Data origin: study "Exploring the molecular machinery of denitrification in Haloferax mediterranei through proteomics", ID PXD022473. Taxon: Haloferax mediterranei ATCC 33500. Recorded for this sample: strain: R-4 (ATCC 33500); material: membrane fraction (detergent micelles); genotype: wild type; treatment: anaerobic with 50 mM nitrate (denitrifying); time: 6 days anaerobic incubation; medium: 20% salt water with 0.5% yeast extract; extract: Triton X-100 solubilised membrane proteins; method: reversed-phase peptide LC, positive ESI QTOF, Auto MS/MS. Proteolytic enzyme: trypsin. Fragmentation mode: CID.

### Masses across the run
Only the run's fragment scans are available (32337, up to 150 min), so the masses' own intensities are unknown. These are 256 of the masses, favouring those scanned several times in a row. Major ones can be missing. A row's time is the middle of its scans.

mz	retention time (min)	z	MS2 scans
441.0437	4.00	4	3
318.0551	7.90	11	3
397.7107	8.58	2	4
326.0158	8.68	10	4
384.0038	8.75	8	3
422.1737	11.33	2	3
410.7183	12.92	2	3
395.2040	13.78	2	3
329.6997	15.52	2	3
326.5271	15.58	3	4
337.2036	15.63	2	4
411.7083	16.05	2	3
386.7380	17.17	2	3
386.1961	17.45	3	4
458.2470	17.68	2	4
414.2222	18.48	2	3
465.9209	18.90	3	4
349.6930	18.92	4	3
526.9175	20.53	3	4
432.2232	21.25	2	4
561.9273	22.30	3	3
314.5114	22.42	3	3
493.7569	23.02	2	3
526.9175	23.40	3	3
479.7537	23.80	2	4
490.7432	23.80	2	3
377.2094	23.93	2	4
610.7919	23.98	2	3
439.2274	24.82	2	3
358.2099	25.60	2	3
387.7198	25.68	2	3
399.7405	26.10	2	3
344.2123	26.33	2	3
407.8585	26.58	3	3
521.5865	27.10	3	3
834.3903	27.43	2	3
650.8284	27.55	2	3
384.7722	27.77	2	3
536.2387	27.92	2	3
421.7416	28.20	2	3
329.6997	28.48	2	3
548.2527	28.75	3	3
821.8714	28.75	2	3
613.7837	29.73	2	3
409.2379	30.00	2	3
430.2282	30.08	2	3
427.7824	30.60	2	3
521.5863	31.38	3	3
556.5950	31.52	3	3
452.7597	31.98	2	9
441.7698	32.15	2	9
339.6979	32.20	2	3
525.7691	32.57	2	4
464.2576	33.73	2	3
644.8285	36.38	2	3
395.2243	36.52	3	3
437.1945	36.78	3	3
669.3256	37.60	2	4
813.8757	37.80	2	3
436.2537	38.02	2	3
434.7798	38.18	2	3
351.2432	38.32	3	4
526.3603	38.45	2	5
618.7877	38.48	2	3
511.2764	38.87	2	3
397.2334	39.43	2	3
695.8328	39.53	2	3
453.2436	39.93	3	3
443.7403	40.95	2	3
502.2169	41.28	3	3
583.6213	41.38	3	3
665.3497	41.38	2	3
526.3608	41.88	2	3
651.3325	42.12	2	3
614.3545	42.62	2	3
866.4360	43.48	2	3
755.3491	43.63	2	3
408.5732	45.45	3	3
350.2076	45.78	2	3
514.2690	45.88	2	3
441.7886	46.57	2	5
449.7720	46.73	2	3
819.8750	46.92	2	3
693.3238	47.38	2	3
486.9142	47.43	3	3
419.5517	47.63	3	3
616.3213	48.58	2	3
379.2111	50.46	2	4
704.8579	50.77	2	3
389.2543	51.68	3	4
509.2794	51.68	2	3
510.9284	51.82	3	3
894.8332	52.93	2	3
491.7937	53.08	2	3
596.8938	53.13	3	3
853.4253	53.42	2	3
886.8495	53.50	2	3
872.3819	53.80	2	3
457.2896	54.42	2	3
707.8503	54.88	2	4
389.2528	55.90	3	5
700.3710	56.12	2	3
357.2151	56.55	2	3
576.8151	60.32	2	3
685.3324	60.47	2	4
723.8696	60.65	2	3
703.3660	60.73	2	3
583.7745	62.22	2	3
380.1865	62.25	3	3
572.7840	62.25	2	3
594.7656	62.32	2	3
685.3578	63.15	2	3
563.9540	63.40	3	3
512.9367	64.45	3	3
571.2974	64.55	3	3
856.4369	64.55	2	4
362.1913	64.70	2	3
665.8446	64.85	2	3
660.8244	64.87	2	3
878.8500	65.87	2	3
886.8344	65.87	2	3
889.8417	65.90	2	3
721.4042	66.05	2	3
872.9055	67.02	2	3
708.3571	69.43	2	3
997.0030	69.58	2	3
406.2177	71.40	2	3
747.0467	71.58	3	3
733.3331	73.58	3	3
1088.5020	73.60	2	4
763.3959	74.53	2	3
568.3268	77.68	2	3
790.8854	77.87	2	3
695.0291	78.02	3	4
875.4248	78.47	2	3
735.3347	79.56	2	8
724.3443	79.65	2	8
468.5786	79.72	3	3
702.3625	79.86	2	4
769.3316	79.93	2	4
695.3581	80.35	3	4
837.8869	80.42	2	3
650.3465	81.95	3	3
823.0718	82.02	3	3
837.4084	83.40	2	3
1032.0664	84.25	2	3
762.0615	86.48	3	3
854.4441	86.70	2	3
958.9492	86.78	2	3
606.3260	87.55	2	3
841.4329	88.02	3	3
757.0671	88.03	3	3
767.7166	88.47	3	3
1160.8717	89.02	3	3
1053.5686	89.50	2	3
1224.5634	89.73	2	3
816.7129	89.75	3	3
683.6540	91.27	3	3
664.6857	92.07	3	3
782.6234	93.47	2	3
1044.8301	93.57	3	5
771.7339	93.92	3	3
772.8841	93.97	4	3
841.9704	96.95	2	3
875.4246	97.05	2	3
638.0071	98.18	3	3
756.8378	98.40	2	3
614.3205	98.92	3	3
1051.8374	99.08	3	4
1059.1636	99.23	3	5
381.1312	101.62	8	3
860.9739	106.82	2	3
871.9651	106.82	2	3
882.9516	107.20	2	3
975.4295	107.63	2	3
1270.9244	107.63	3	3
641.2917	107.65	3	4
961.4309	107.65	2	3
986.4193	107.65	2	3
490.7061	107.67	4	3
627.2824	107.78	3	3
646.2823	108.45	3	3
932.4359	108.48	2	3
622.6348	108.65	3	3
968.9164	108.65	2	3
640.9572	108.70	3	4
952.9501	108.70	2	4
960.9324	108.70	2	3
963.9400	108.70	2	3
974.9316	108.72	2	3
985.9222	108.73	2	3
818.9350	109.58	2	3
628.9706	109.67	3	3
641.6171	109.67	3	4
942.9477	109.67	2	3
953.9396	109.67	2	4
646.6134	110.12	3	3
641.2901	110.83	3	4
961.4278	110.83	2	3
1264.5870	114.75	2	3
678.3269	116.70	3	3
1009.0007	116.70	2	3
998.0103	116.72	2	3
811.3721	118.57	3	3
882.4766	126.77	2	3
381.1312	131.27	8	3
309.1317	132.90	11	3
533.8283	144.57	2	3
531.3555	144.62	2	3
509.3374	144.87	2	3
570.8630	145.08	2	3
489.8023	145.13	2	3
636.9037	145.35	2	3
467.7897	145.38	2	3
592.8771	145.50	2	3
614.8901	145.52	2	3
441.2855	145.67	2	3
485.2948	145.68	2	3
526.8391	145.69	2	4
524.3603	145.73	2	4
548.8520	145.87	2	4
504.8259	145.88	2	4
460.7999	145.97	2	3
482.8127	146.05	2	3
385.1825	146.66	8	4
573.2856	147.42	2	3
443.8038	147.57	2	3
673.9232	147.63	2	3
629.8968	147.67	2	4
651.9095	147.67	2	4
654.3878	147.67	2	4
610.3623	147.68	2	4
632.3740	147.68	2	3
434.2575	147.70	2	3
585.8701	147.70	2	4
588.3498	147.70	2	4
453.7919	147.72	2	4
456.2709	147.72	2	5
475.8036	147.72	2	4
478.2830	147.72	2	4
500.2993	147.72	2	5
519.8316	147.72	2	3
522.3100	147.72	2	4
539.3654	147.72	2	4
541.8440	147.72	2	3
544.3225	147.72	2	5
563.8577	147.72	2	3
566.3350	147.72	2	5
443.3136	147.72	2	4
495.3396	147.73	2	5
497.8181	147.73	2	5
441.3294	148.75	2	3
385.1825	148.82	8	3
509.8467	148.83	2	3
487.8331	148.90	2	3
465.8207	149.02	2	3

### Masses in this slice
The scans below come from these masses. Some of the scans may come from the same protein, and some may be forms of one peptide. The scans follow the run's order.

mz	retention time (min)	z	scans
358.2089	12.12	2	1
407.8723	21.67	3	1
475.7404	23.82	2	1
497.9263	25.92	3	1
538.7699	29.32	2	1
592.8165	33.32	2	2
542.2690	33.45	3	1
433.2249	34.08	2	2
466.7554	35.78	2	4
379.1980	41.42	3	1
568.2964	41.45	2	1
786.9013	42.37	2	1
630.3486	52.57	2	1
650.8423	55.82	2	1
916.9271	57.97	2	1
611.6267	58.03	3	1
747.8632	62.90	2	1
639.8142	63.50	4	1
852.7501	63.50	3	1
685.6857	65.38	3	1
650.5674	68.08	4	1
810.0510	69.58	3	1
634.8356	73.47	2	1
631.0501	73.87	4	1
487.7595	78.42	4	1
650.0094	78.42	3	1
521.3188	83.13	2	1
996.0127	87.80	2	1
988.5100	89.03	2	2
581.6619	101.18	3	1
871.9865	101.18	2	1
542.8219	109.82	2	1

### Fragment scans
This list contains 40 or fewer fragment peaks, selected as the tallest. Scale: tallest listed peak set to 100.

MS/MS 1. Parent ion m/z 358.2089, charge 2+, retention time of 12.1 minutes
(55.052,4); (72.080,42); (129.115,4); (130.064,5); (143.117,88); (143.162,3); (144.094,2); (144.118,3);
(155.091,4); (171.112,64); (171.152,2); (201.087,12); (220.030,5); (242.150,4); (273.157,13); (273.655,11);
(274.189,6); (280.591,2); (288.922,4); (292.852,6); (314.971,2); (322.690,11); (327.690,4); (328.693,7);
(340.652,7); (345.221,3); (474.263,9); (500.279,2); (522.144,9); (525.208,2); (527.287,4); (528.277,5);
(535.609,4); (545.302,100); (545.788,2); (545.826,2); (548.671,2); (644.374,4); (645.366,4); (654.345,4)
Match: AVAEAVR
Match probability: 95%
Source protein: Thermosome, beta subunit (thsB, I3R1P8)
Annotated peaks:
imm(V) 72.080
imm(R) 129.115
a2 143.117
b2 171.112
internal-AE 201.087
b3 242.150
y5^2 273.157
y2 274.189
y6^2 322.690
y3 345.221
y4 474.263
y5-18 527.287
y5-17 528.277
y5 545.302
y6 644.374

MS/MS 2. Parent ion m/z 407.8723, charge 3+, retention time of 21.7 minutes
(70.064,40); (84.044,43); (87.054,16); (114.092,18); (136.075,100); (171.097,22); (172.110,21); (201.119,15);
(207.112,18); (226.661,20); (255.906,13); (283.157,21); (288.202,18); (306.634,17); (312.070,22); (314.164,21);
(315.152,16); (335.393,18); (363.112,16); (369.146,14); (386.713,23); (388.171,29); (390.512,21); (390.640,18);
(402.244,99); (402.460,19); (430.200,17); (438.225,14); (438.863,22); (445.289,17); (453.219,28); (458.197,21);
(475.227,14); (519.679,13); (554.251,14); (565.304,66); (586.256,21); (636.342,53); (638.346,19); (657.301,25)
Match: DRDAQAYNIR
Match probability: 99%
Source protein: Thermosome, beta subunit (thsB, I3R1P8)
Annotated peaks:
imm(Q-17) 84.044
imm(N) 87.054
imm(Y) 136.075
y4^2 283.157
y2 288.202
b3-18 369.146
y3 402.244
a4 430.200
b4 458.197
y4 565.304
b5 586.256
y5 636.342
b6 657.301

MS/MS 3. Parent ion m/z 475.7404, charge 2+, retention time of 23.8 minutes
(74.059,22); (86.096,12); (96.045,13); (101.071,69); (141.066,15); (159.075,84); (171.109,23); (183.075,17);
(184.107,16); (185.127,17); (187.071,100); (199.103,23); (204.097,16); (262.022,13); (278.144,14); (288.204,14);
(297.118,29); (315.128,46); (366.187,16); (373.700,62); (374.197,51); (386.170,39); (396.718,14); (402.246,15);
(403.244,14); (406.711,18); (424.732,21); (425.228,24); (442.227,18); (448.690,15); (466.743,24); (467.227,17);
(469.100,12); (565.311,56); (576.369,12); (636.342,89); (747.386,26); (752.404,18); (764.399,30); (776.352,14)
Compared with scan 2, the neutral mass is about 271.13 Da lighter. Recurring here: that scan's y2, y3, y4 and y5. Shifted by that mass: scan 2's b4 to 187.071 (b2 here), b5 to 315.128 (b3 here), b6 to 386.170 (b4 here).
Match: DAQAYNIR
Match probability: 99%
Source protein: Thermosome, beta subunit (thsB, I3R1P8)
Annotated peaks:
imm(L/I) 86.096
imm(Q) 101.071
a2 159.075
b2 187.071
y2 288.204
b3-18 297.118
b3 315.128
y6-17^2 374.197
b4 386.170
y3 402.246
parent-17^2 467.227
y4 565.311
y5 636.342
y6-17 747.386
y6 764.399
b7 776.352

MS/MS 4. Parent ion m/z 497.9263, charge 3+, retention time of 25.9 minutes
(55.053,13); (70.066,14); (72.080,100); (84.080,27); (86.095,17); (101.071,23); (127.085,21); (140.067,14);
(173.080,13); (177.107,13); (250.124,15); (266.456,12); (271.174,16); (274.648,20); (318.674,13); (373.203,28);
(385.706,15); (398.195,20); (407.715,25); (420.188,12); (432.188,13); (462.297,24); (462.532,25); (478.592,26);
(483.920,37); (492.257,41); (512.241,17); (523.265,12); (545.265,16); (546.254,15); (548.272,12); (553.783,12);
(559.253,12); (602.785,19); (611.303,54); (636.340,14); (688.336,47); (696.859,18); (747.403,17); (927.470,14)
Match: VK[+43.0058]DRDAQAYNIR
Match probability: 30%
Source protein: Thermosome, beta subunit (thsB, I3R1P8), if the peptide is right
Annotated peaks:
imm(V) 72.080
imm(L/I) 86.095
imm(Q) 101.071
b2-18^2 127.085
b2 271.174
y4-17^2 274.648
y5^2 318.674
parent-17^3 492.257
y9-17^2 545.265
y4-17 548.272
y9^2 553.783
b10^2 602.785
y10^2 611.303
y5 636.340
y11-17^2 688.336
y11^2 696.859
b8 927.470

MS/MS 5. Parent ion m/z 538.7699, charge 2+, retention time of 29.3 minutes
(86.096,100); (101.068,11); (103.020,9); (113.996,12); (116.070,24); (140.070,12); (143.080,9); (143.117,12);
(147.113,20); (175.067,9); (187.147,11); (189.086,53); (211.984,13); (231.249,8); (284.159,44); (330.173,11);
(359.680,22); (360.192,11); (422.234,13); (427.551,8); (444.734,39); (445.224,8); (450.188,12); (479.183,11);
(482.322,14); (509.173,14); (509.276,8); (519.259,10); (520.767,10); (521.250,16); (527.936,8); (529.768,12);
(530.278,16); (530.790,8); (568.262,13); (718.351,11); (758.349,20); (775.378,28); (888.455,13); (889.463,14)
Match: unassigned

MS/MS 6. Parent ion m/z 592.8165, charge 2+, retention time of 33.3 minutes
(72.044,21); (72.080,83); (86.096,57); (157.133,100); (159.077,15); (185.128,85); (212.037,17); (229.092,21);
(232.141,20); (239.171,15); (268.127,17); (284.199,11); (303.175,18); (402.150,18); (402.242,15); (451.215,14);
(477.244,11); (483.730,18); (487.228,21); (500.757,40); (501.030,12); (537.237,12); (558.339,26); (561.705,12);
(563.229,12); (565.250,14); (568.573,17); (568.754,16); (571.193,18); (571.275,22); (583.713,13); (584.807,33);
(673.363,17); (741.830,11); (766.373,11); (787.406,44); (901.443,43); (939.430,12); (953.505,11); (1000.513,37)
Match: AIVNNDGVVAGR
Match probability: 90%
Source protein: Carboxypeptidase Q (iap, I3R2R8)
Annotated peaks:
imm(V) 72.080
imm(L/I) 86.096
a2 157.133
b2 185.128
internal-NN 229.092
y2 232.141
b3 284.199
y3 303.175
y4 402.242
y10^2 500.757
y6 558.339
y7 673.363
b8-17 766.373
y8 787.406
y9 901.443
b10 953.505
y10 1000.513

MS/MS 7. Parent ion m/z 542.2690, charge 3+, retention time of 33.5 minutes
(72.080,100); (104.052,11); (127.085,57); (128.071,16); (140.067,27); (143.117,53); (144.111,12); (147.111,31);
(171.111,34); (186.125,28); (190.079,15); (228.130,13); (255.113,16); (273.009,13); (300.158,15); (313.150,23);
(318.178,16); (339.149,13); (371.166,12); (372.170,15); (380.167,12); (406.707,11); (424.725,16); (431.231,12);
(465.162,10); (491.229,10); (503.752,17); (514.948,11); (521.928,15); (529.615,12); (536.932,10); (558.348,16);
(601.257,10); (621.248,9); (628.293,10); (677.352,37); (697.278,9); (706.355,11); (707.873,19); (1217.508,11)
Match: VAETSMTGK[+43.0058]SSELNK
Match probability: 35%
Source protein: Thermosome, beta subunit (thsB, I3R1P8), if the peptide is right
Annotated peaks:
imm(V) 72.080
imm(M) 104.052
a2 143.117
y1 147.111
b2 171.111
internal-LN 228.130
b3 300.158
y7^2 424.725
y9^2 503.752
b6-18 601.257
y6 677.352

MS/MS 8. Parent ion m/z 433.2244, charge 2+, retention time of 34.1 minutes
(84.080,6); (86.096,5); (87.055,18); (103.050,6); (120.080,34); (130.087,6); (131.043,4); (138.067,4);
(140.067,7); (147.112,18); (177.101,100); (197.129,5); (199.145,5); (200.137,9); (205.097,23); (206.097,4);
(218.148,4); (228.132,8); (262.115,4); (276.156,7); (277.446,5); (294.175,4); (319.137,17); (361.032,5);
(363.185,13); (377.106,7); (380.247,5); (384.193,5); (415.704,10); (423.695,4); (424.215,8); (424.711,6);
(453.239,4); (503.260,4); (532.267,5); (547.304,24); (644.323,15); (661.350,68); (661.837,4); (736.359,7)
Match: GFNLASEK
Match probability: 99%
Source protein: Thermosome, beta subunit (thsB, I3R1P8)
Annotated peaks:
imm(K-17) 84.080
imm(L/I) 86.096
imm(N) 87.055
imm(F) 120.080
y1-17 130.087
y1 147.112
a2 177.101
internal-NL-28 200.137
b2 205.097
internal-NL 228.132
y2 276.156
b3 319.137
y3 363.185
parent-18^2 424.215
parent-17^2 424.711
b5 503.260
y5 547.304
y6-17 644.323
y6 661.350

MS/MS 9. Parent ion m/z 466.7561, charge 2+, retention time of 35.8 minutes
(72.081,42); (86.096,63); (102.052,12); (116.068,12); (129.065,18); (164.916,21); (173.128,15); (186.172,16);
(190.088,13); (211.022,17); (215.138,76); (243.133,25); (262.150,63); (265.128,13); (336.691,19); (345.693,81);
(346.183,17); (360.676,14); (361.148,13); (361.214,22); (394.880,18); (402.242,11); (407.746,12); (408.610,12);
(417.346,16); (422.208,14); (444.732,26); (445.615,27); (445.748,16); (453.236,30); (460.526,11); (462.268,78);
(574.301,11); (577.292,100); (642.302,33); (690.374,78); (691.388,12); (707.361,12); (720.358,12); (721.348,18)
Match: EILDTVSR
Match probability: 99%
Source protein: Stress response protein (usp, I3R8Y2)
Annotated peaks:
imm(V) 72.081
imm(L/I) 86.096
a2 215.138
b2 243.133
y2 262.150
y6-18^2 336.691
y6^2 345.693
y3 361.214
y7^2 402.242
b4-18 453.236
y4 462.268
y5 577.292
y6 690.374

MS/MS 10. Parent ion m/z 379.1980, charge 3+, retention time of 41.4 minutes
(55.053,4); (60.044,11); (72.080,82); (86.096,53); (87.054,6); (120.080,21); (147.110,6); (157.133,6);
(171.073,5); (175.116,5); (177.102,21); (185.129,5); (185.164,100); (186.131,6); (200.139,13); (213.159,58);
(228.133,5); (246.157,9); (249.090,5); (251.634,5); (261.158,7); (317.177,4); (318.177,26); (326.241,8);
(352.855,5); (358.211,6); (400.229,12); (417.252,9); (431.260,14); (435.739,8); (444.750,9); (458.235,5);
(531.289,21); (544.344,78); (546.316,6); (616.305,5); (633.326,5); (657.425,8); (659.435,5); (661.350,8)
Match: GFNLASEK[+43.0058]AR
Match probability: 30%
Source protein: Thermosome, beta subunit (thsB, I3R1P8), if the peptide is right
Annotated peaks:
imm(S) 60.044
imm(L/I) 86.096
imm(N) 87.054
imm(F) 120.080
y1 175.116
a2 177.102
y2 246.157
y3-17 400.229
y3 417.252
y5-17 616.305
y5 633.326

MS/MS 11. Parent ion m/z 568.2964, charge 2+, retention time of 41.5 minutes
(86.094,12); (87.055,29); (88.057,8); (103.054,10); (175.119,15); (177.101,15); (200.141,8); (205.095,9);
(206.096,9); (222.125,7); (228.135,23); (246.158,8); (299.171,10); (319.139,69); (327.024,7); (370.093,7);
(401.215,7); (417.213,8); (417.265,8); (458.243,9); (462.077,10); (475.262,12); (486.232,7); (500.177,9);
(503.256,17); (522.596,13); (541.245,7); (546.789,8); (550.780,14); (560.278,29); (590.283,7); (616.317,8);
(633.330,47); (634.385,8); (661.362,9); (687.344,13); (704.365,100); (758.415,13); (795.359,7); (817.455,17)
Relative to scan 8, the neutral mass is about 270.14 Da heavier. Recurring here: that scan's b2, b3 and b5. Moved by the same mass: scan 8's y3 to 633.330 (y5 here), y5 to 817.455 (y7 here).
Match: GFNLASEK[+43.0058]AR
Match probability: 85%
Source protein: Thermosome, beta subunit (thsB, I3R1P8)
Annotated peaks:
imm(L/I) 86.094
imm(N) 87.055
y1 175.119
a2 177.101
internal-NL-28 200.141
b2 205.095
internal-NL 228.135
y2 246.158
internal-NLA 299.171
b3 319.139
a5 475.262
b5-17 486.232
b5 503.256
b6 590.283
y5-17 616.317
y5 633.330
y6-17 687.344
y6 704.365
y7 817.455

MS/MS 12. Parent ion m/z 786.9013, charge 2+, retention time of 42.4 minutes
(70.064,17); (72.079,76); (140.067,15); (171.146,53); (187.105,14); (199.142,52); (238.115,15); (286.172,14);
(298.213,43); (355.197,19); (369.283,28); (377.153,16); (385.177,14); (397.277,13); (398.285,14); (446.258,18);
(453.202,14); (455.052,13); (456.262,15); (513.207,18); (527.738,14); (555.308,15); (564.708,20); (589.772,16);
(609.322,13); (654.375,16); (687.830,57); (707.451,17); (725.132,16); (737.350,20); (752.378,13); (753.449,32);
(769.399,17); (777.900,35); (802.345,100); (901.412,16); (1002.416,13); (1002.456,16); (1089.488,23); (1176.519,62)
Match: VVVVSSTVPDHYDR
Match probability: 99%
Source protein: Carboxypeptidase Q (iap, I3R2R8)
Annotated peaks:
imm(P) 70.064
imm(V) 72.079
a2 171.146
internal-VS 187.105
b2 199.142
internal-VVS 286.172
b3 298.213
a4 369.283
b4 397.277
y3 453.202
internal-PDHY 513.207
b7-18 654.375
y12^2 687.830
b8-18 753.449
parent-18^2 777.900
y6 802.345
y7 901.412
y8 1002.456
y9 1089.488
y10 1176.519

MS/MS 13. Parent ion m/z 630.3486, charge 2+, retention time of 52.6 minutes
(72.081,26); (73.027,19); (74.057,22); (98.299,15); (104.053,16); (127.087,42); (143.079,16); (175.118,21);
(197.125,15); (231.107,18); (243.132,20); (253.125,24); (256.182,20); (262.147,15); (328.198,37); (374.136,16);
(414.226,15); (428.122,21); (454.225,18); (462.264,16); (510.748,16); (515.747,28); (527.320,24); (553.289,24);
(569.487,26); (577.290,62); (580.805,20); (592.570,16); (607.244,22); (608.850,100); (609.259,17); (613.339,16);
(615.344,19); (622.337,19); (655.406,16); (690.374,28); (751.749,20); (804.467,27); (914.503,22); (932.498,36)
Compared with scan 9, this peptide measures about 327.19 Da heavier. Shared peaks include scan 9's y2, y4, y5 and y6.
Match: VGK[+43.0058]EILDTVSR
Match probability: 80%
Other candidates: [+43.0058]-VGKEILDTVSR (10%)
These differ only in where the modification sits.
Source protein: Stress response protein (usp, I3R8Y2)
Annotated peaks, taking the likeliest candidate:
imm(V) 72.081
y1 175.118
y2 262.147
b3 328.198
y4 462.264
b5-17 553.289
y5 577.290
y6 690.374
y8 932.498

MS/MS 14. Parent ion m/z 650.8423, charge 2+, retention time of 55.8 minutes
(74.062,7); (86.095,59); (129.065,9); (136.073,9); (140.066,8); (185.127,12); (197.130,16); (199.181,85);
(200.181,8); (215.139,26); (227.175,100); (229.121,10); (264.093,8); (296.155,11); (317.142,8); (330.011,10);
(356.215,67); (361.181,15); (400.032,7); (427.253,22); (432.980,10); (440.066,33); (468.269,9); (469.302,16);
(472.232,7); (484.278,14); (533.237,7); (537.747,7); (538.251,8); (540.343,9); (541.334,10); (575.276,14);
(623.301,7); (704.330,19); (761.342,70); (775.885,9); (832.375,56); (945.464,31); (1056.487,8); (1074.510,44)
Match: LIELAGEVDADR
Match probability: 99%
Source protein: Universal stress protein (usp14, I3R1J5)
Annotated peaks:
imm(L/I) 86.095
internal-AG 129.065
internal-LA 185.127
a2 199.181
a2+i 200.181
b2 227.175
b3 356.215
y3 361.181
internal-IELA 427.253
b4 469.302
y10^2 537.747
y10^2+i 538.251
b5 540.343
y5 575.276
y6 704.330
y7 761.342
y8 832.375
y9 945.464
y10-18 1056.487
y10 1074.510

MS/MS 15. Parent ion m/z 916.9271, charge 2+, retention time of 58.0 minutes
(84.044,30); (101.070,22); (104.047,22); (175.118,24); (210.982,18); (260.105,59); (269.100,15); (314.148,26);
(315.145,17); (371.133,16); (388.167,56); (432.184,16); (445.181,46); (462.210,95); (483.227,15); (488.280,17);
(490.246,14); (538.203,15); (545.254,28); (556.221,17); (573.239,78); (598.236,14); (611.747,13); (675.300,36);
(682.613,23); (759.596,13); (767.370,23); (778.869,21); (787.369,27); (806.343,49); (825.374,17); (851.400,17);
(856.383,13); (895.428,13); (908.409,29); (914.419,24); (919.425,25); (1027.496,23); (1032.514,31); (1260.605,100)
Match: MQQGQPMIIMGEDAQR
Match probability: 99%
Source protein: Thermosome, beta subunit (thsB, I3R1P8)
Annotated peaks:
imm(E-18) 84.044
imm(Q) 101.070
y1 175.118
b2 260.105
b3-17 371.133
b3 388.167
b4 445.181
b5-17 556.221
b5 573.239
y6 675.300
y14-17^2 778.869
y14^2 787.369
y7 806.343
y15^2 851.400
parent-17^2 908.409
b8 914.419
y8 919.425
b9 1027.496
y9 1032.514
y11 1260.605

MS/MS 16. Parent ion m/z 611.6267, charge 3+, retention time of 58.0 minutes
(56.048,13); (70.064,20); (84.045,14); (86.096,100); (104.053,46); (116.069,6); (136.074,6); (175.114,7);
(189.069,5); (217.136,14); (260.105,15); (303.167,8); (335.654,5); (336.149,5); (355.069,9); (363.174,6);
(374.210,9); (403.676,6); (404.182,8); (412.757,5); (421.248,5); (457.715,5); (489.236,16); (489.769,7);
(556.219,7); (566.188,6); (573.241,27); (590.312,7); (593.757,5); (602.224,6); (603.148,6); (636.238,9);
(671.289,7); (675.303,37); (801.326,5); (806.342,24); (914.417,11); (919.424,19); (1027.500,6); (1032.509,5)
Same neutral mass as scan 15, at another charge and at about the same time. Shared peaks include that scan's b2, b5, b8, b9, y6, y7, y8 and y9.
Match: MQQGQPMIIMGEDAQR
Match probability: 90%
Source protein: Thermosome, beta subunit (thsB, I3R1P8)
Annotated peaks:
imm(P) 70.064
imm(E-18) 84.045
imm(L/I) 86.096
imm(M) 104.053
internal-MG 189.069
b2 260.105
y3 374.210
y7^2 403.676
y4 489.236
b5-17 556.219
b5 573.241
y6 675.303
b7 801.326
y7 806.342
b8 914.417
y8 919.424
b9 1027.500
y9 1032.509

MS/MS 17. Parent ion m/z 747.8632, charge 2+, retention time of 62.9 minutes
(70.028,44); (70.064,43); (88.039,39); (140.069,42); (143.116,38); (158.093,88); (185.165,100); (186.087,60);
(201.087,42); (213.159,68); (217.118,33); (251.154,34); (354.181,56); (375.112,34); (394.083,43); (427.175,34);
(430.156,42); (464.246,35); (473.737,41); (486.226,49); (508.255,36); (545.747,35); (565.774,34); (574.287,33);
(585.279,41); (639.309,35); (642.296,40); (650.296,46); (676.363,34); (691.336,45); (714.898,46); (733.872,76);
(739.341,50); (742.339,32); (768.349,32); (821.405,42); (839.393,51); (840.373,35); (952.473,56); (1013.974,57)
Match: NAEDLLEQDIHPT
Match probability: 90%
Source protein: Thermosome, beta subunit (thsB, I3R1P8)
Annotated peaks:
imm(P) 70.064
imm(D) 88.039
a2 158.093
b2 186.087
y2 217.118
y3 354.181
b4 430.156
b6-17 639.309
parent-17^2 739.341
b7-17 768.349
y7 839.393
y8 952.473

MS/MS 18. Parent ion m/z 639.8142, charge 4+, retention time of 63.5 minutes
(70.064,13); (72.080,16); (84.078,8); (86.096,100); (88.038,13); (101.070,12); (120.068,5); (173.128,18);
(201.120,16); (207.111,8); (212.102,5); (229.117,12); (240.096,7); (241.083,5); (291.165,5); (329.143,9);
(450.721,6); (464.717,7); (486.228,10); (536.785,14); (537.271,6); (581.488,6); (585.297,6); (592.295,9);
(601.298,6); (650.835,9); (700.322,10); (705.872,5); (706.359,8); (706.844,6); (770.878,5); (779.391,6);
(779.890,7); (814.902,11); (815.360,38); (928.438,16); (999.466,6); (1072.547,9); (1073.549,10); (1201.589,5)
Match: AREEVDDIAEQVEPDDEDLLKK
Match probability: 90%
Source protein: Thermosome, beta subunit (thsB, I3R1P8)
Annotated peaks:
imm(P) 70.064
imm(V) 72.080
imm(L/I) 86.096
imm(D) 88.038
imm(Q) 101.070
internal-EV 229.117
internal-AEQ 329.143
b8^2 464.717
b4 486.228
y9^2 536.785
b5 585.297
y10-18^2 592.295
y10^2 601.298
y11^2 650.835
b6 700.322
y12-17^2 706.359
y13-17^2 770.878
y13^2 779.391
y13^2+i 779.890
y14^2 814.902
b7 815.360
b8 928.438
b9 999.466
y9 1072.547
y9+i 1073.549
y10 1201.589

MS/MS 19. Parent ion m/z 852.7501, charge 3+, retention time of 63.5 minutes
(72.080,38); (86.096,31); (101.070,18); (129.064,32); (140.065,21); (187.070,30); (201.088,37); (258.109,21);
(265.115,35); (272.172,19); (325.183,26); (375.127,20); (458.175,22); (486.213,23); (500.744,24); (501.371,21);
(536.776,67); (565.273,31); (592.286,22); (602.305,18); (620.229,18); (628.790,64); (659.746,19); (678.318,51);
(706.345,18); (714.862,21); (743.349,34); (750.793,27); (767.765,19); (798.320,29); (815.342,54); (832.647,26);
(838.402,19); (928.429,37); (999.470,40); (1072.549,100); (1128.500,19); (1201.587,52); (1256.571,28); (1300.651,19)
The same neutral mass as scan 18, in a different charge state and at about the same time. Shared peaks include scan 18's b7, b8, b9, y9, y9^2 and y10.
Match: AREEVDDIAEQVEPDDEDLLKK
Match probability: 90%
Source protein: Thermosome, beta subunit (thsB, I3R1P8)
Annotated peaks:
imm(V) 72.080
imm(L/I) 86.096
imm(Q) 101.070
internal-EQ 258.109
internal-EQVE 486.213
y4 501.371
y9^2 536.776
y10-18^2 592.286
b11^2 628.790
b12^2 678.318
y12-17^2 706.345
y12^2 714.862
b7-17 798.320
b7 815.342
b8 928.429
b9 999.470
y9 1072.549
b10 1128.500
y10 1201.587
b11 1256.571
y11 1300.651

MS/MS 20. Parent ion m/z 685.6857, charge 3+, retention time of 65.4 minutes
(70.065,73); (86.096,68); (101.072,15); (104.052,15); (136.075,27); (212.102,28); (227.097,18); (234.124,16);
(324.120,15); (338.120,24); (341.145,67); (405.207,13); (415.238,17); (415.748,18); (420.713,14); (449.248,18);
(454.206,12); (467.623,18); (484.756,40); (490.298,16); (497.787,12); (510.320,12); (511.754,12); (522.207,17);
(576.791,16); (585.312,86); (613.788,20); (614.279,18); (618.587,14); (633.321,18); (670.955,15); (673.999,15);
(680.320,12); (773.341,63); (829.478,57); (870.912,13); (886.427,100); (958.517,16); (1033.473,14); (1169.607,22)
Match: DRLDSADIPNEPELTTIR
Match probability: 90%
Source protein: Stress response protein (usp, I3R8Y2)
Annotated peaks:
imm(P) 70.065
imm(L/I) 86.096
internal-PN 212.102
internal-PNE 341.145
y7^2 415.238
y4 490.298
y10-17^2 576.791
y10^2 585.312
b11^2 613.788
internal-PNEPEL 680.320
b7 773.341
y7 829.478
b8 886.427
y8 958.517
y10 1169.607

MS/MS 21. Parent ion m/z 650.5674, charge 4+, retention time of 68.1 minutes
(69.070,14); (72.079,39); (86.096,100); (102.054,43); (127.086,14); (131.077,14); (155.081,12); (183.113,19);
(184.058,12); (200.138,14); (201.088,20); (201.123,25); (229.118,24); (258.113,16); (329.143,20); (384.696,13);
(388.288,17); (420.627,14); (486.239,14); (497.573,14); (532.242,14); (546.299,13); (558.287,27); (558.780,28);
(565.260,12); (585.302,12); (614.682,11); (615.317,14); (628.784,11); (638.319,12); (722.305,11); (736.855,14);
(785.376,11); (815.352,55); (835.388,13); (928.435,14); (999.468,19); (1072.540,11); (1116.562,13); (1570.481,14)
Match: AREEVDDIAEQVEPDDEDLLK[+43.0058]K
Match probability: 20%
Other candidates: AREEVDDIAEQVEPDDEDLLKK[+43.0058] (15%)
These differ only in where the modification sits.
Source protein: Thermosome, beta subunit (thsB, I3R1P8), if the peptide is right
Annotated peaks, taking the likeliest candidate:
imm(V) 72.079
imm(L/I) 86.096
imm(E) 102.054
internal-AEQ 329.143
b4 486.239
y9^2 558.287
b5 585.302
b11^2 628.784
b7 815.352
b8 928.435
b9 999.468

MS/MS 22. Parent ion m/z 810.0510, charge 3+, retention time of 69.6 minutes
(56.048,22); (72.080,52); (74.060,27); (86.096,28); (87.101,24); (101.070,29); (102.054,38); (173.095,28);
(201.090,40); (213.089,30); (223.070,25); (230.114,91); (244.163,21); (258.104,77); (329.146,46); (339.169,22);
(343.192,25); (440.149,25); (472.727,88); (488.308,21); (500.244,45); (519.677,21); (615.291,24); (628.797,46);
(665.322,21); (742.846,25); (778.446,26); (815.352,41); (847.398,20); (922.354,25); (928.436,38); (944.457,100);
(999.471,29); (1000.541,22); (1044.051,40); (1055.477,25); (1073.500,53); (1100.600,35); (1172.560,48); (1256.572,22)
Against scan 18, this peptide measures about 128.10 Da lighter. The peaks in common include scan 18's b7, b8 and b9. Shifted by that mass, divided by the ion's charge: scan 18's y9 to 944.457 (y8 here), y9^2 to 472.727 (y8^2 here), y10 to 1073.500 (y9 here).
Match: AREEVDDIAEQVEPDDEDLLK
Match probability: 90%
Source protein: Thermosome, beta subunit (thsB, I3R1P8)
Annotated peaks:
imm(V) 72.080
y1^2 74.060
imm(L/I) 86.096
imm(Q) 101.070
imm(E) 102.054
internal-AEQ 329.146
y8^2 472.727
y4 488.308
b9^2 500.244
b11^2 628.797
b13^2 742.846
b7 815.352
y7 847.398
b8 928.436
y8 944.457
b9 999.471
y9-18 1055.477
y9 1073.500
y10 1172.560
b11 1256.572

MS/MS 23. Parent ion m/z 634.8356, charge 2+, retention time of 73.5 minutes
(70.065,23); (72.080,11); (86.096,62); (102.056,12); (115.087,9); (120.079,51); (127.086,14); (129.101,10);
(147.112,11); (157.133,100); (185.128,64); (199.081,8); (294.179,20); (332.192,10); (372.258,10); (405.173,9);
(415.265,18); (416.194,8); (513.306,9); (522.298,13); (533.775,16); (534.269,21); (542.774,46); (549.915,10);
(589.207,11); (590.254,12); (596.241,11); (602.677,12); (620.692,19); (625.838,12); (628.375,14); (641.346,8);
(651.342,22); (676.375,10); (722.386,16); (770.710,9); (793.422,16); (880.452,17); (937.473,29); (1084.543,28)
Match: AIFGSAAETVFR
Match probability: 99%
Source protein: Stress response protein (usp, I3R8Y2)
Annotated peaks:
imm(V) 72.080
imm(L/I) 86.096
imm(E) 102.056
imm(F) 120.079
a2 157.133
b2 185.128
b3 332.192
y4 522.298
y10-18^2 533.775
y10-17^2 534.269
y10^2 542.774
parent-18^2 625.838
y5 651.342
y6 722.386
y7 793.422
y8 880.452
y9 937.473
y10 1084.543

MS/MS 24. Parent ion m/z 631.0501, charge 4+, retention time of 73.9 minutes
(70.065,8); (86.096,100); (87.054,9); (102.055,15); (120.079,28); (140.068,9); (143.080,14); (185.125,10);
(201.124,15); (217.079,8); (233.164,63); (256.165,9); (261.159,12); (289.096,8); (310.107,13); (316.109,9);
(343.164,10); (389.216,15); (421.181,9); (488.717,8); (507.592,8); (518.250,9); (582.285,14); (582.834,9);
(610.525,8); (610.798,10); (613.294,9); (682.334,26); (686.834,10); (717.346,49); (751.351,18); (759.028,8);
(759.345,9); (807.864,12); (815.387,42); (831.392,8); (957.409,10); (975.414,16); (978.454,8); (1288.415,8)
Match: EVPHADPNDIAAALEAEDKAEGMK
Match probability: 60%
Source protein: Carboxypeptidase Q (iap, I3R2R8), if the peptide is right
Annotated peaks:
imm(P) 70.065
imm(L/I) 86.096
imm(N) 87.054
a1 102.055
a2 201.124
internal-IAA 256.165
internal-PHAD 421.181
internal-PNDIAA 582.285
y11^2 610.798
y14^2 717.346
y16^2 831.392
b9-18 957.409
b9 975.414
y9 978.454

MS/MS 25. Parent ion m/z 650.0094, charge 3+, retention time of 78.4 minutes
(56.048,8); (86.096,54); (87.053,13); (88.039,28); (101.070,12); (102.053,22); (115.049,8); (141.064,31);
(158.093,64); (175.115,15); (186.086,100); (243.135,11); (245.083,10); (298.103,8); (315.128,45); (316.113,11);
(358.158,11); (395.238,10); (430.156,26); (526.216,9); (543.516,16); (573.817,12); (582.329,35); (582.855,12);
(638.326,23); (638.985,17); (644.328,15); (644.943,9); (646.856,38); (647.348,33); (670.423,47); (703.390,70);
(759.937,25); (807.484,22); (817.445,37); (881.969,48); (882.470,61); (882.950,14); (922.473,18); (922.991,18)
Against scan 17, this peptide measures about 453.29 Da heavier. Recurring here: that scan's b2 and b4. Shifted by that mass: scan 17's y2 to 670.423 (y6 here), y3 to 807.484 (y7 here).
Match: NAEDLLEQDIHPTAIIR
Match probability: 99%
Source protein: Thermosome, beta subunit (thsB, I3R1P8)
Annotated peaks:
imm(L/I) 86.096
imm(D) 88.039
imm(Q) 101.070
imm(E) 102.053
a2 158.093
b2 186.086
internal-LE 243.135
b3-17 298.103
b3 315.128
internal-AED 316.113
internal-EDL 358.158
y7-18^2 395.238
b4 430.156
b5-17 526.216
y10-17^2 573.817
y10^2 582.329
parent-17^3 644.328
y11^2 646.856
y6 670.423
y12^2 703.390
y13^2 759.937
y7 807.484
y14^2 817.445
y15^2 881.969
y15^2+i 882.470

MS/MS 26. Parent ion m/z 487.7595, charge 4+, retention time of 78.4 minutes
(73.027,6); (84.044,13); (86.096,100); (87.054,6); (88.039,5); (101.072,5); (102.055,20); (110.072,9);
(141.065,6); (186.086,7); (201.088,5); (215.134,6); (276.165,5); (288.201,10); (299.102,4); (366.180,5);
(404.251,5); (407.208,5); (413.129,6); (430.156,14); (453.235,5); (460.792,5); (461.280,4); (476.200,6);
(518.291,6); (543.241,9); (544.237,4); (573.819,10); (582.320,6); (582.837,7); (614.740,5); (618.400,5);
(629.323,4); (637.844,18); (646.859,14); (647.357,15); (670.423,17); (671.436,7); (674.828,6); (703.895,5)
Same neutral mass as scan 25, at another charge and at about the same time. The peaks in common include that scan's b2, b4, y6, y10^2 and y11^2.
Match: NAEDLLEQDIHPTAIIR
Match probability: 99%
Source protein: Thermosome, beta subunit (thsB, I3R1P8)
Annotated peaks:
imm(E-18) 84.044
imm(L/I) 86.096
a1 87.054
imm(D) 88.039
imm(Q) 101.072
imm(E) 102.055
imm(H) 110.072
b2 186.086
internal-AE 201.088
y2 288.201
y7^2 404.251
b4-17 413.129
b4 430.156
y8^2 460.792
y9^2 518.291
b5 543.241
y10-17^2 573.819
y10^2 582.320
y11-18^2 637.844
y11^2 646.859
y11^2+i 647.357
y6 670.423

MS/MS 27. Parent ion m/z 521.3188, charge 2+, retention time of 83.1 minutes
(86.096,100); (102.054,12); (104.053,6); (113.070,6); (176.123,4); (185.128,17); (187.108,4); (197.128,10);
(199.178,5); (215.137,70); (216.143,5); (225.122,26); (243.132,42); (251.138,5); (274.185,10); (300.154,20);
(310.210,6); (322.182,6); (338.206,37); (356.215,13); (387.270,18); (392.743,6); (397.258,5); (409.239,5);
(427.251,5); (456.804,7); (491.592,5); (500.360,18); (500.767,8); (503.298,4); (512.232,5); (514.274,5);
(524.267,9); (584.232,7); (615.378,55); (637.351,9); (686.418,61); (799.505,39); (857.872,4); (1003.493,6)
Match: ELLADLIVR
Match probability: 99%
Source protein: Thermosome, beta subunit (thsB, I3R1P8)
Annotated peaks:
imm(L/I) 86.096
a1 102.054
internal-LA 185.128
a2 215.137
b2-18 225.122
b2 243.132
y2 274.185
internal-LAD 300.154
b3-18 338.206
b3 356.215
y3 387.270
b4-18 409.239
b4 427.251
y8^2 456.804
y4 500.360
b5-18 524.267
y5 615.378
b6-18 637.351
y6 686.418
y7 799.505

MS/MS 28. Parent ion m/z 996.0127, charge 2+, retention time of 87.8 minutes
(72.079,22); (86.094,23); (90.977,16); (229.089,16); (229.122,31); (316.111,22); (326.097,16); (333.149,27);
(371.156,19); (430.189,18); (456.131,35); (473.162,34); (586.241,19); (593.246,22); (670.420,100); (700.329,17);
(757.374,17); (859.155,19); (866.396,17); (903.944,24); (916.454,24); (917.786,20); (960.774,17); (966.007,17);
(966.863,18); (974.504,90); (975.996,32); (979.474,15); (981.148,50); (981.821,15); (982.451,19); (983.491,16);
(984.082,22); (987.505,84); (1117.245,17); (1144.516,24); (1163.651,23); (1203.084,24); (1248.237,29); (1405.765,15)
Match: [+43.0058]-NAEDLLEQDIHPTAIIR
Match probability: 25%
Source protein: Thermosome, beta subunit (thsB, I3R1P8), if the peptide is right
Annotated peaks:
imm(L/I) 86.094
b2 229.089
internal-AED 316.111
b4-17 456.131
b4 473.162
b5 586.241
y6 670.420
parent-17^2 987.505
y10 1163.651
y12 1405.765

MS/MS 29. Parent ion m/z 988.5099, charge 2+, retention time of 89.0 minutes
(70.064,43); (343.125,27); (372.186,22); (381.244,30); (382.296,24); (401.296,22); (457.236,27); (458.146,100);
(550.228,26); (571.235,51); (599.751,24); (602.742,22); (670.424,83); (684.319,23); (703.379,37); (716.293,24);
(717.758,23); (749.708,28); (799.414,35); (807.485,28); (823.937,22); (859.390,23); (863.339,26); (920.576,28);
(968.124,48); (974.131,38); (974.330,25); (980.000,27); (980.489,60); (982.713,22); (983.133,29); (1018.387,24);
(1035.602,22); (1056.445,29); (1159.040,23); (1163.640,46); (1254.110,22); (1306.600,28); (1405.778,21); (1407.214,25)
Against scan 26, the neutral mass is about 28.00 Da heavier. The peaks in common include scan 26's y6. Shifted by that mass: that scan's b4 to 458.146, b5 to 571.235.
Match: [+27.9949]-NAEDLLEQDIHPTAIIR
Match probability: 85%
Source protein: Thermosome, beta subunit (thsB, I3R1P8)
Annotated peaks:
imm(P) 70.064
b3 343.125
b4 458.146
b5 571.235
y6 670.424
b6 684.319
y7 807.485
y8 920.576
parent-17^2 980.000
y9 1035.602
b9 1056.445
y10 1163.640
b11 1306.600
y12 1405.778

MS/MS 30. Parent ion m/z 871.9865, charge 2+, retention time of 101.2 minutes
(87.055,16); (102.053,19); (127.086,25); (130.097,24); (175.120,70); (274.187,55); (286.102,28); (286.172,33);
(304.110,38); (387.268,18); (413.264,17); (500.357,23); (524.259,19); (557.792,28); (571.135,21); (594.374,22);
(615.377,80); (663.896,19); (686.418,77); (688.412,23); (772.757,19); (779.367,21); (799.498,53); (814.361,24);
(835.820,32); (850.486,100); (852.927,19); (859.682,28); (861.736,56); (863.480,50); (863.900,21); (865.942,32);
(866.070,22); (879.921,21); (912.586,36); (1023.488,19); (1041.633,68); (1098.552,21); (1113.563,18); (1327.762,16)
Compared with scan 27, the neutral mass is about 701.34 Da heavier. Shared peaks include scan 27's y2, y3, y4, y5, y6 and y7.
Match: SSELNK[+43.0058]ELLADLIVR
Match probability: 90%
Source protein: Thermosome, beta subunit (thsB, I3R1P8)
Annotated peaks:
imm(N) 87.055
y1 175.120
y2 274.187
b3-18 286.102
b3 304.110
y3 387.268
y4 500.357
y5 615.377
y11^2 663.896
y6 686.418
y7 799.498
b7-17 814.361
parent-17^2 863.480
y8 912.586
y9 1041.633

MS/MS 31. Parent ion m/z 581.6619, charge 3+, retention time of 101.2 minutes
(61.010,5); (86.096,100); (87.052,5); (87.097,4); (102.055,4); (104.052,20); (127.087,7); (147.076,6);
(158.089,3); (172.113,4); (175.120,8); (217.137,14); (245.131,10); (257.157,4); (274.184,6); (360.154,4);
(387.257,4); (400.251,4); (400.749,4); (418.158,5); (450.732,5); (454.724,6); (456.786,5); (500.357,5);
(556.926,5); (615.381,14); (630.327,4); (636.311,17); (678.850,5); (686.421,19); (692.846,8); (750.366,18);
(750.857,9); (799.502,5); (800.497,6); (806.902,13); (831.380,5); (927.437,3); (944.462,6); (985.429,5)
Match: [+43.0058]-SSELNKELLADLIVR
Match probability: 50%
Other candidates: SSELNK[+43.0058]ELLADLIVR (35%)
These differ only in where the modification sits.
Source protein: Thermosome, beta subunit (thsB, I3R1P8)
Annotated peaks, taking the likeliest candidate:
imm(L/I) 86.096
imm(L/I)+i 87.097
imm(E) 102.055
y1-17 158.089
y1 175.120
y2-17 257.157
y2 274.184
y7^2 400.251
y4 500.357
y5 615.381
b12^2 678.850
y6 686.421
y7 799.502
b7 831.380
b8-17 927.437
b8 944.462

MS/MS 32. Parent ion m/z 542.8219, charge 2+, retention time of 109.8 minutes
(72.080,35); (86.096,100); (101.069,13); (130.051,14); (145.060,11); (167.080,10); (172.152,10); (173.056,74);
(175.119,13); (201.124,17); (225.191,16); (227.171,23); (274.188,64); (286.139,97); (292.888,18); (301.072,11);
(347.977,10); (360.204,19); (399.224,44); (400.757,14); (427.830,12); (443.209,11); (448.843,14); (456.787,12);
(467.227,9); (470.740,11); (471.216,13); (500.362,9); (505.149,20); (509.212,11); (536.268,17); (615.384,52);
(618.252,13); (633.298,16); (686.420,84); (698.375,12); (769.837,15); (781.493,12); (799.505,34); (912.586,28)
Compared with scan 27, this peptide measures about 43.01 Da heavier. Shared peaks include scan 27's y2, y4, y5, y6 and y7. Shifted by that mass: scan 27's b2 to 286.139, b3 to 399.224.
Match: [+43.0058]-ELLADLIVR
Match probability: 90%
Source protein: Thermosome, beta subunit (thsB, I3R1P8)
Annotated peaks:
imm(V) 72.080
imm(L/I) 86.096
a1 145.060
b1 173.056
y1 175.119
y2 274.188
b2 286.139
b3 399.224
y4 500.362
y5 615.384
y6 686.420
b6 698.375
y7-18 781.493
y7 799.505
y8 912.586

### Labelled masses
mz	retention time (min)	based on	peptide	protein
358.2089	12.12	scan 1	AVAEAVR	thsB
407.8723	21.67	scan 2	DRDAQAYNIR	thsB
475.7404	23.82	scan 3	DAQAYNIR	thsB
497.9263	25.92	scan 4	VK[+43.0058]DRDAQAYNIR (only a guess)	thsB, if the peptide is right
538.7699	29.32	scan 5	unknown	-
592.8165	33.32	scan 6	AIVNNDGVVAGR	iap
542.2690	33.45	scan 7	VAETSMTGK[+43.0058]SSELNK (only a guess)	thsB, if the peptide is right
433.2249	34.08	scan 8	GFNLASEK	thsB
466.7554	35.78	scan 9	EILDTVSR	usp
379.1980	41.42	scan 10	GFNLASEK[+43.0058]AR (only a guess)	thsB, if the peptide is right
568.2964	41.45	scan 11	GFNLASEK[+43.0058]AR	thsB
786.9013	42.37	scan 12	VVVVSSTVPDHYDR	iap
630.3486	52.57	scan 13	VGK[+43.0058]EILDTVSR (site uncertain)	usp
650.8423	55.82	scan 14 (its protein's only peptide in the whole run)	LIELAGEVDADR	usp14 (rests on one peptide)
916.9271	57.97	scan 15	MQQGQPMIIMGEDAQR	thsB
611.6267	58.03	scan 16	MQQGQPMIIMGEDAQR	thsB
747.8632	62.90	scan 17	NAEDLLEQDIHPT	thsB
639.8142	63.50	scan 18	AREEVDDIAEQVEPDDEDLLKK	thsB
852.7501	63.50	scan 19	AREEVDDIAEQVEPDDEDLLKK	thsB
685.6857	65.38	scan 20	DRLDSADIPNEPELTTIR	usp
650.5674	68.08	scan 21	AREEVDDIAEQVEPDDEDLLK[+43.0058]K (only a guess)	thsB, if the peptide is right
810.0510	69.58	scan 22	AREEVDDIAEQVEPDDEDLLK	thsB
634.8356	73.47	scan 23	AIFGSAAETVFR	usp
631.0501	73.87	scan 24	EVPHADPNDIAAALEAEDKAEGMK (uncertain)	iap, if the peptide is right
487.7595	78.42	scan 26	NAEDLLEQDIHPTAIIR	thsB
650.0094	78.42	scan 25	NAEDLLEQDIHPTAIIR	thsB
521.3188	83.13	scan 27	ELLADLIVR	thsB
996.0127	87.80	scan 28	[+43.0058]-NAEDLLEQDIHPTAIIR (only a guess)	thsB, if the peptide is right
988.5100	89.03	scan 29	[+27.9949]-NAEDLLEQDIHPTAIIR	thsB
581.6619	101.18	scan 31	[+43.0058]-SSELNKELLADLIVR (site uncertain)	thsB
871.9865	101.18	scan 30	SSELNK[+43.0058]ELLADLIVR	thsB
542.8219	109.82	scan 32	[+43.0058]-ELLADLIVR	thsB

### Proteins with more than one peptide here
- Scans 1, 2, 3, 8, 11, 15, 16, 17, 18, 19, 22, 25, 26, 27, 29, 30, 31 and 32: 12 peptides of Thermosome, beta subunit (thsB, I3R1P8). These scans cover residues 5-20, 23-32, 36-42, 112-158 and 168-182 of its 554 residues. Scans 4, 7, 10, 21 and 28 may belong here too.
- Scans 6 and 12: 2 peptides of Carboxypeptidase Q (iap, I3R2R8). These scans cover residues 113-126 and 295-306 of its 435 residues. Scan 24 may belong here too.
- Scans 9, 13, 20 and 23: 4 peptides of Stress response protein (usp, I3R8Y2). These scans cover residues 53-70, 79-89 and 108-119 of its 129 residues.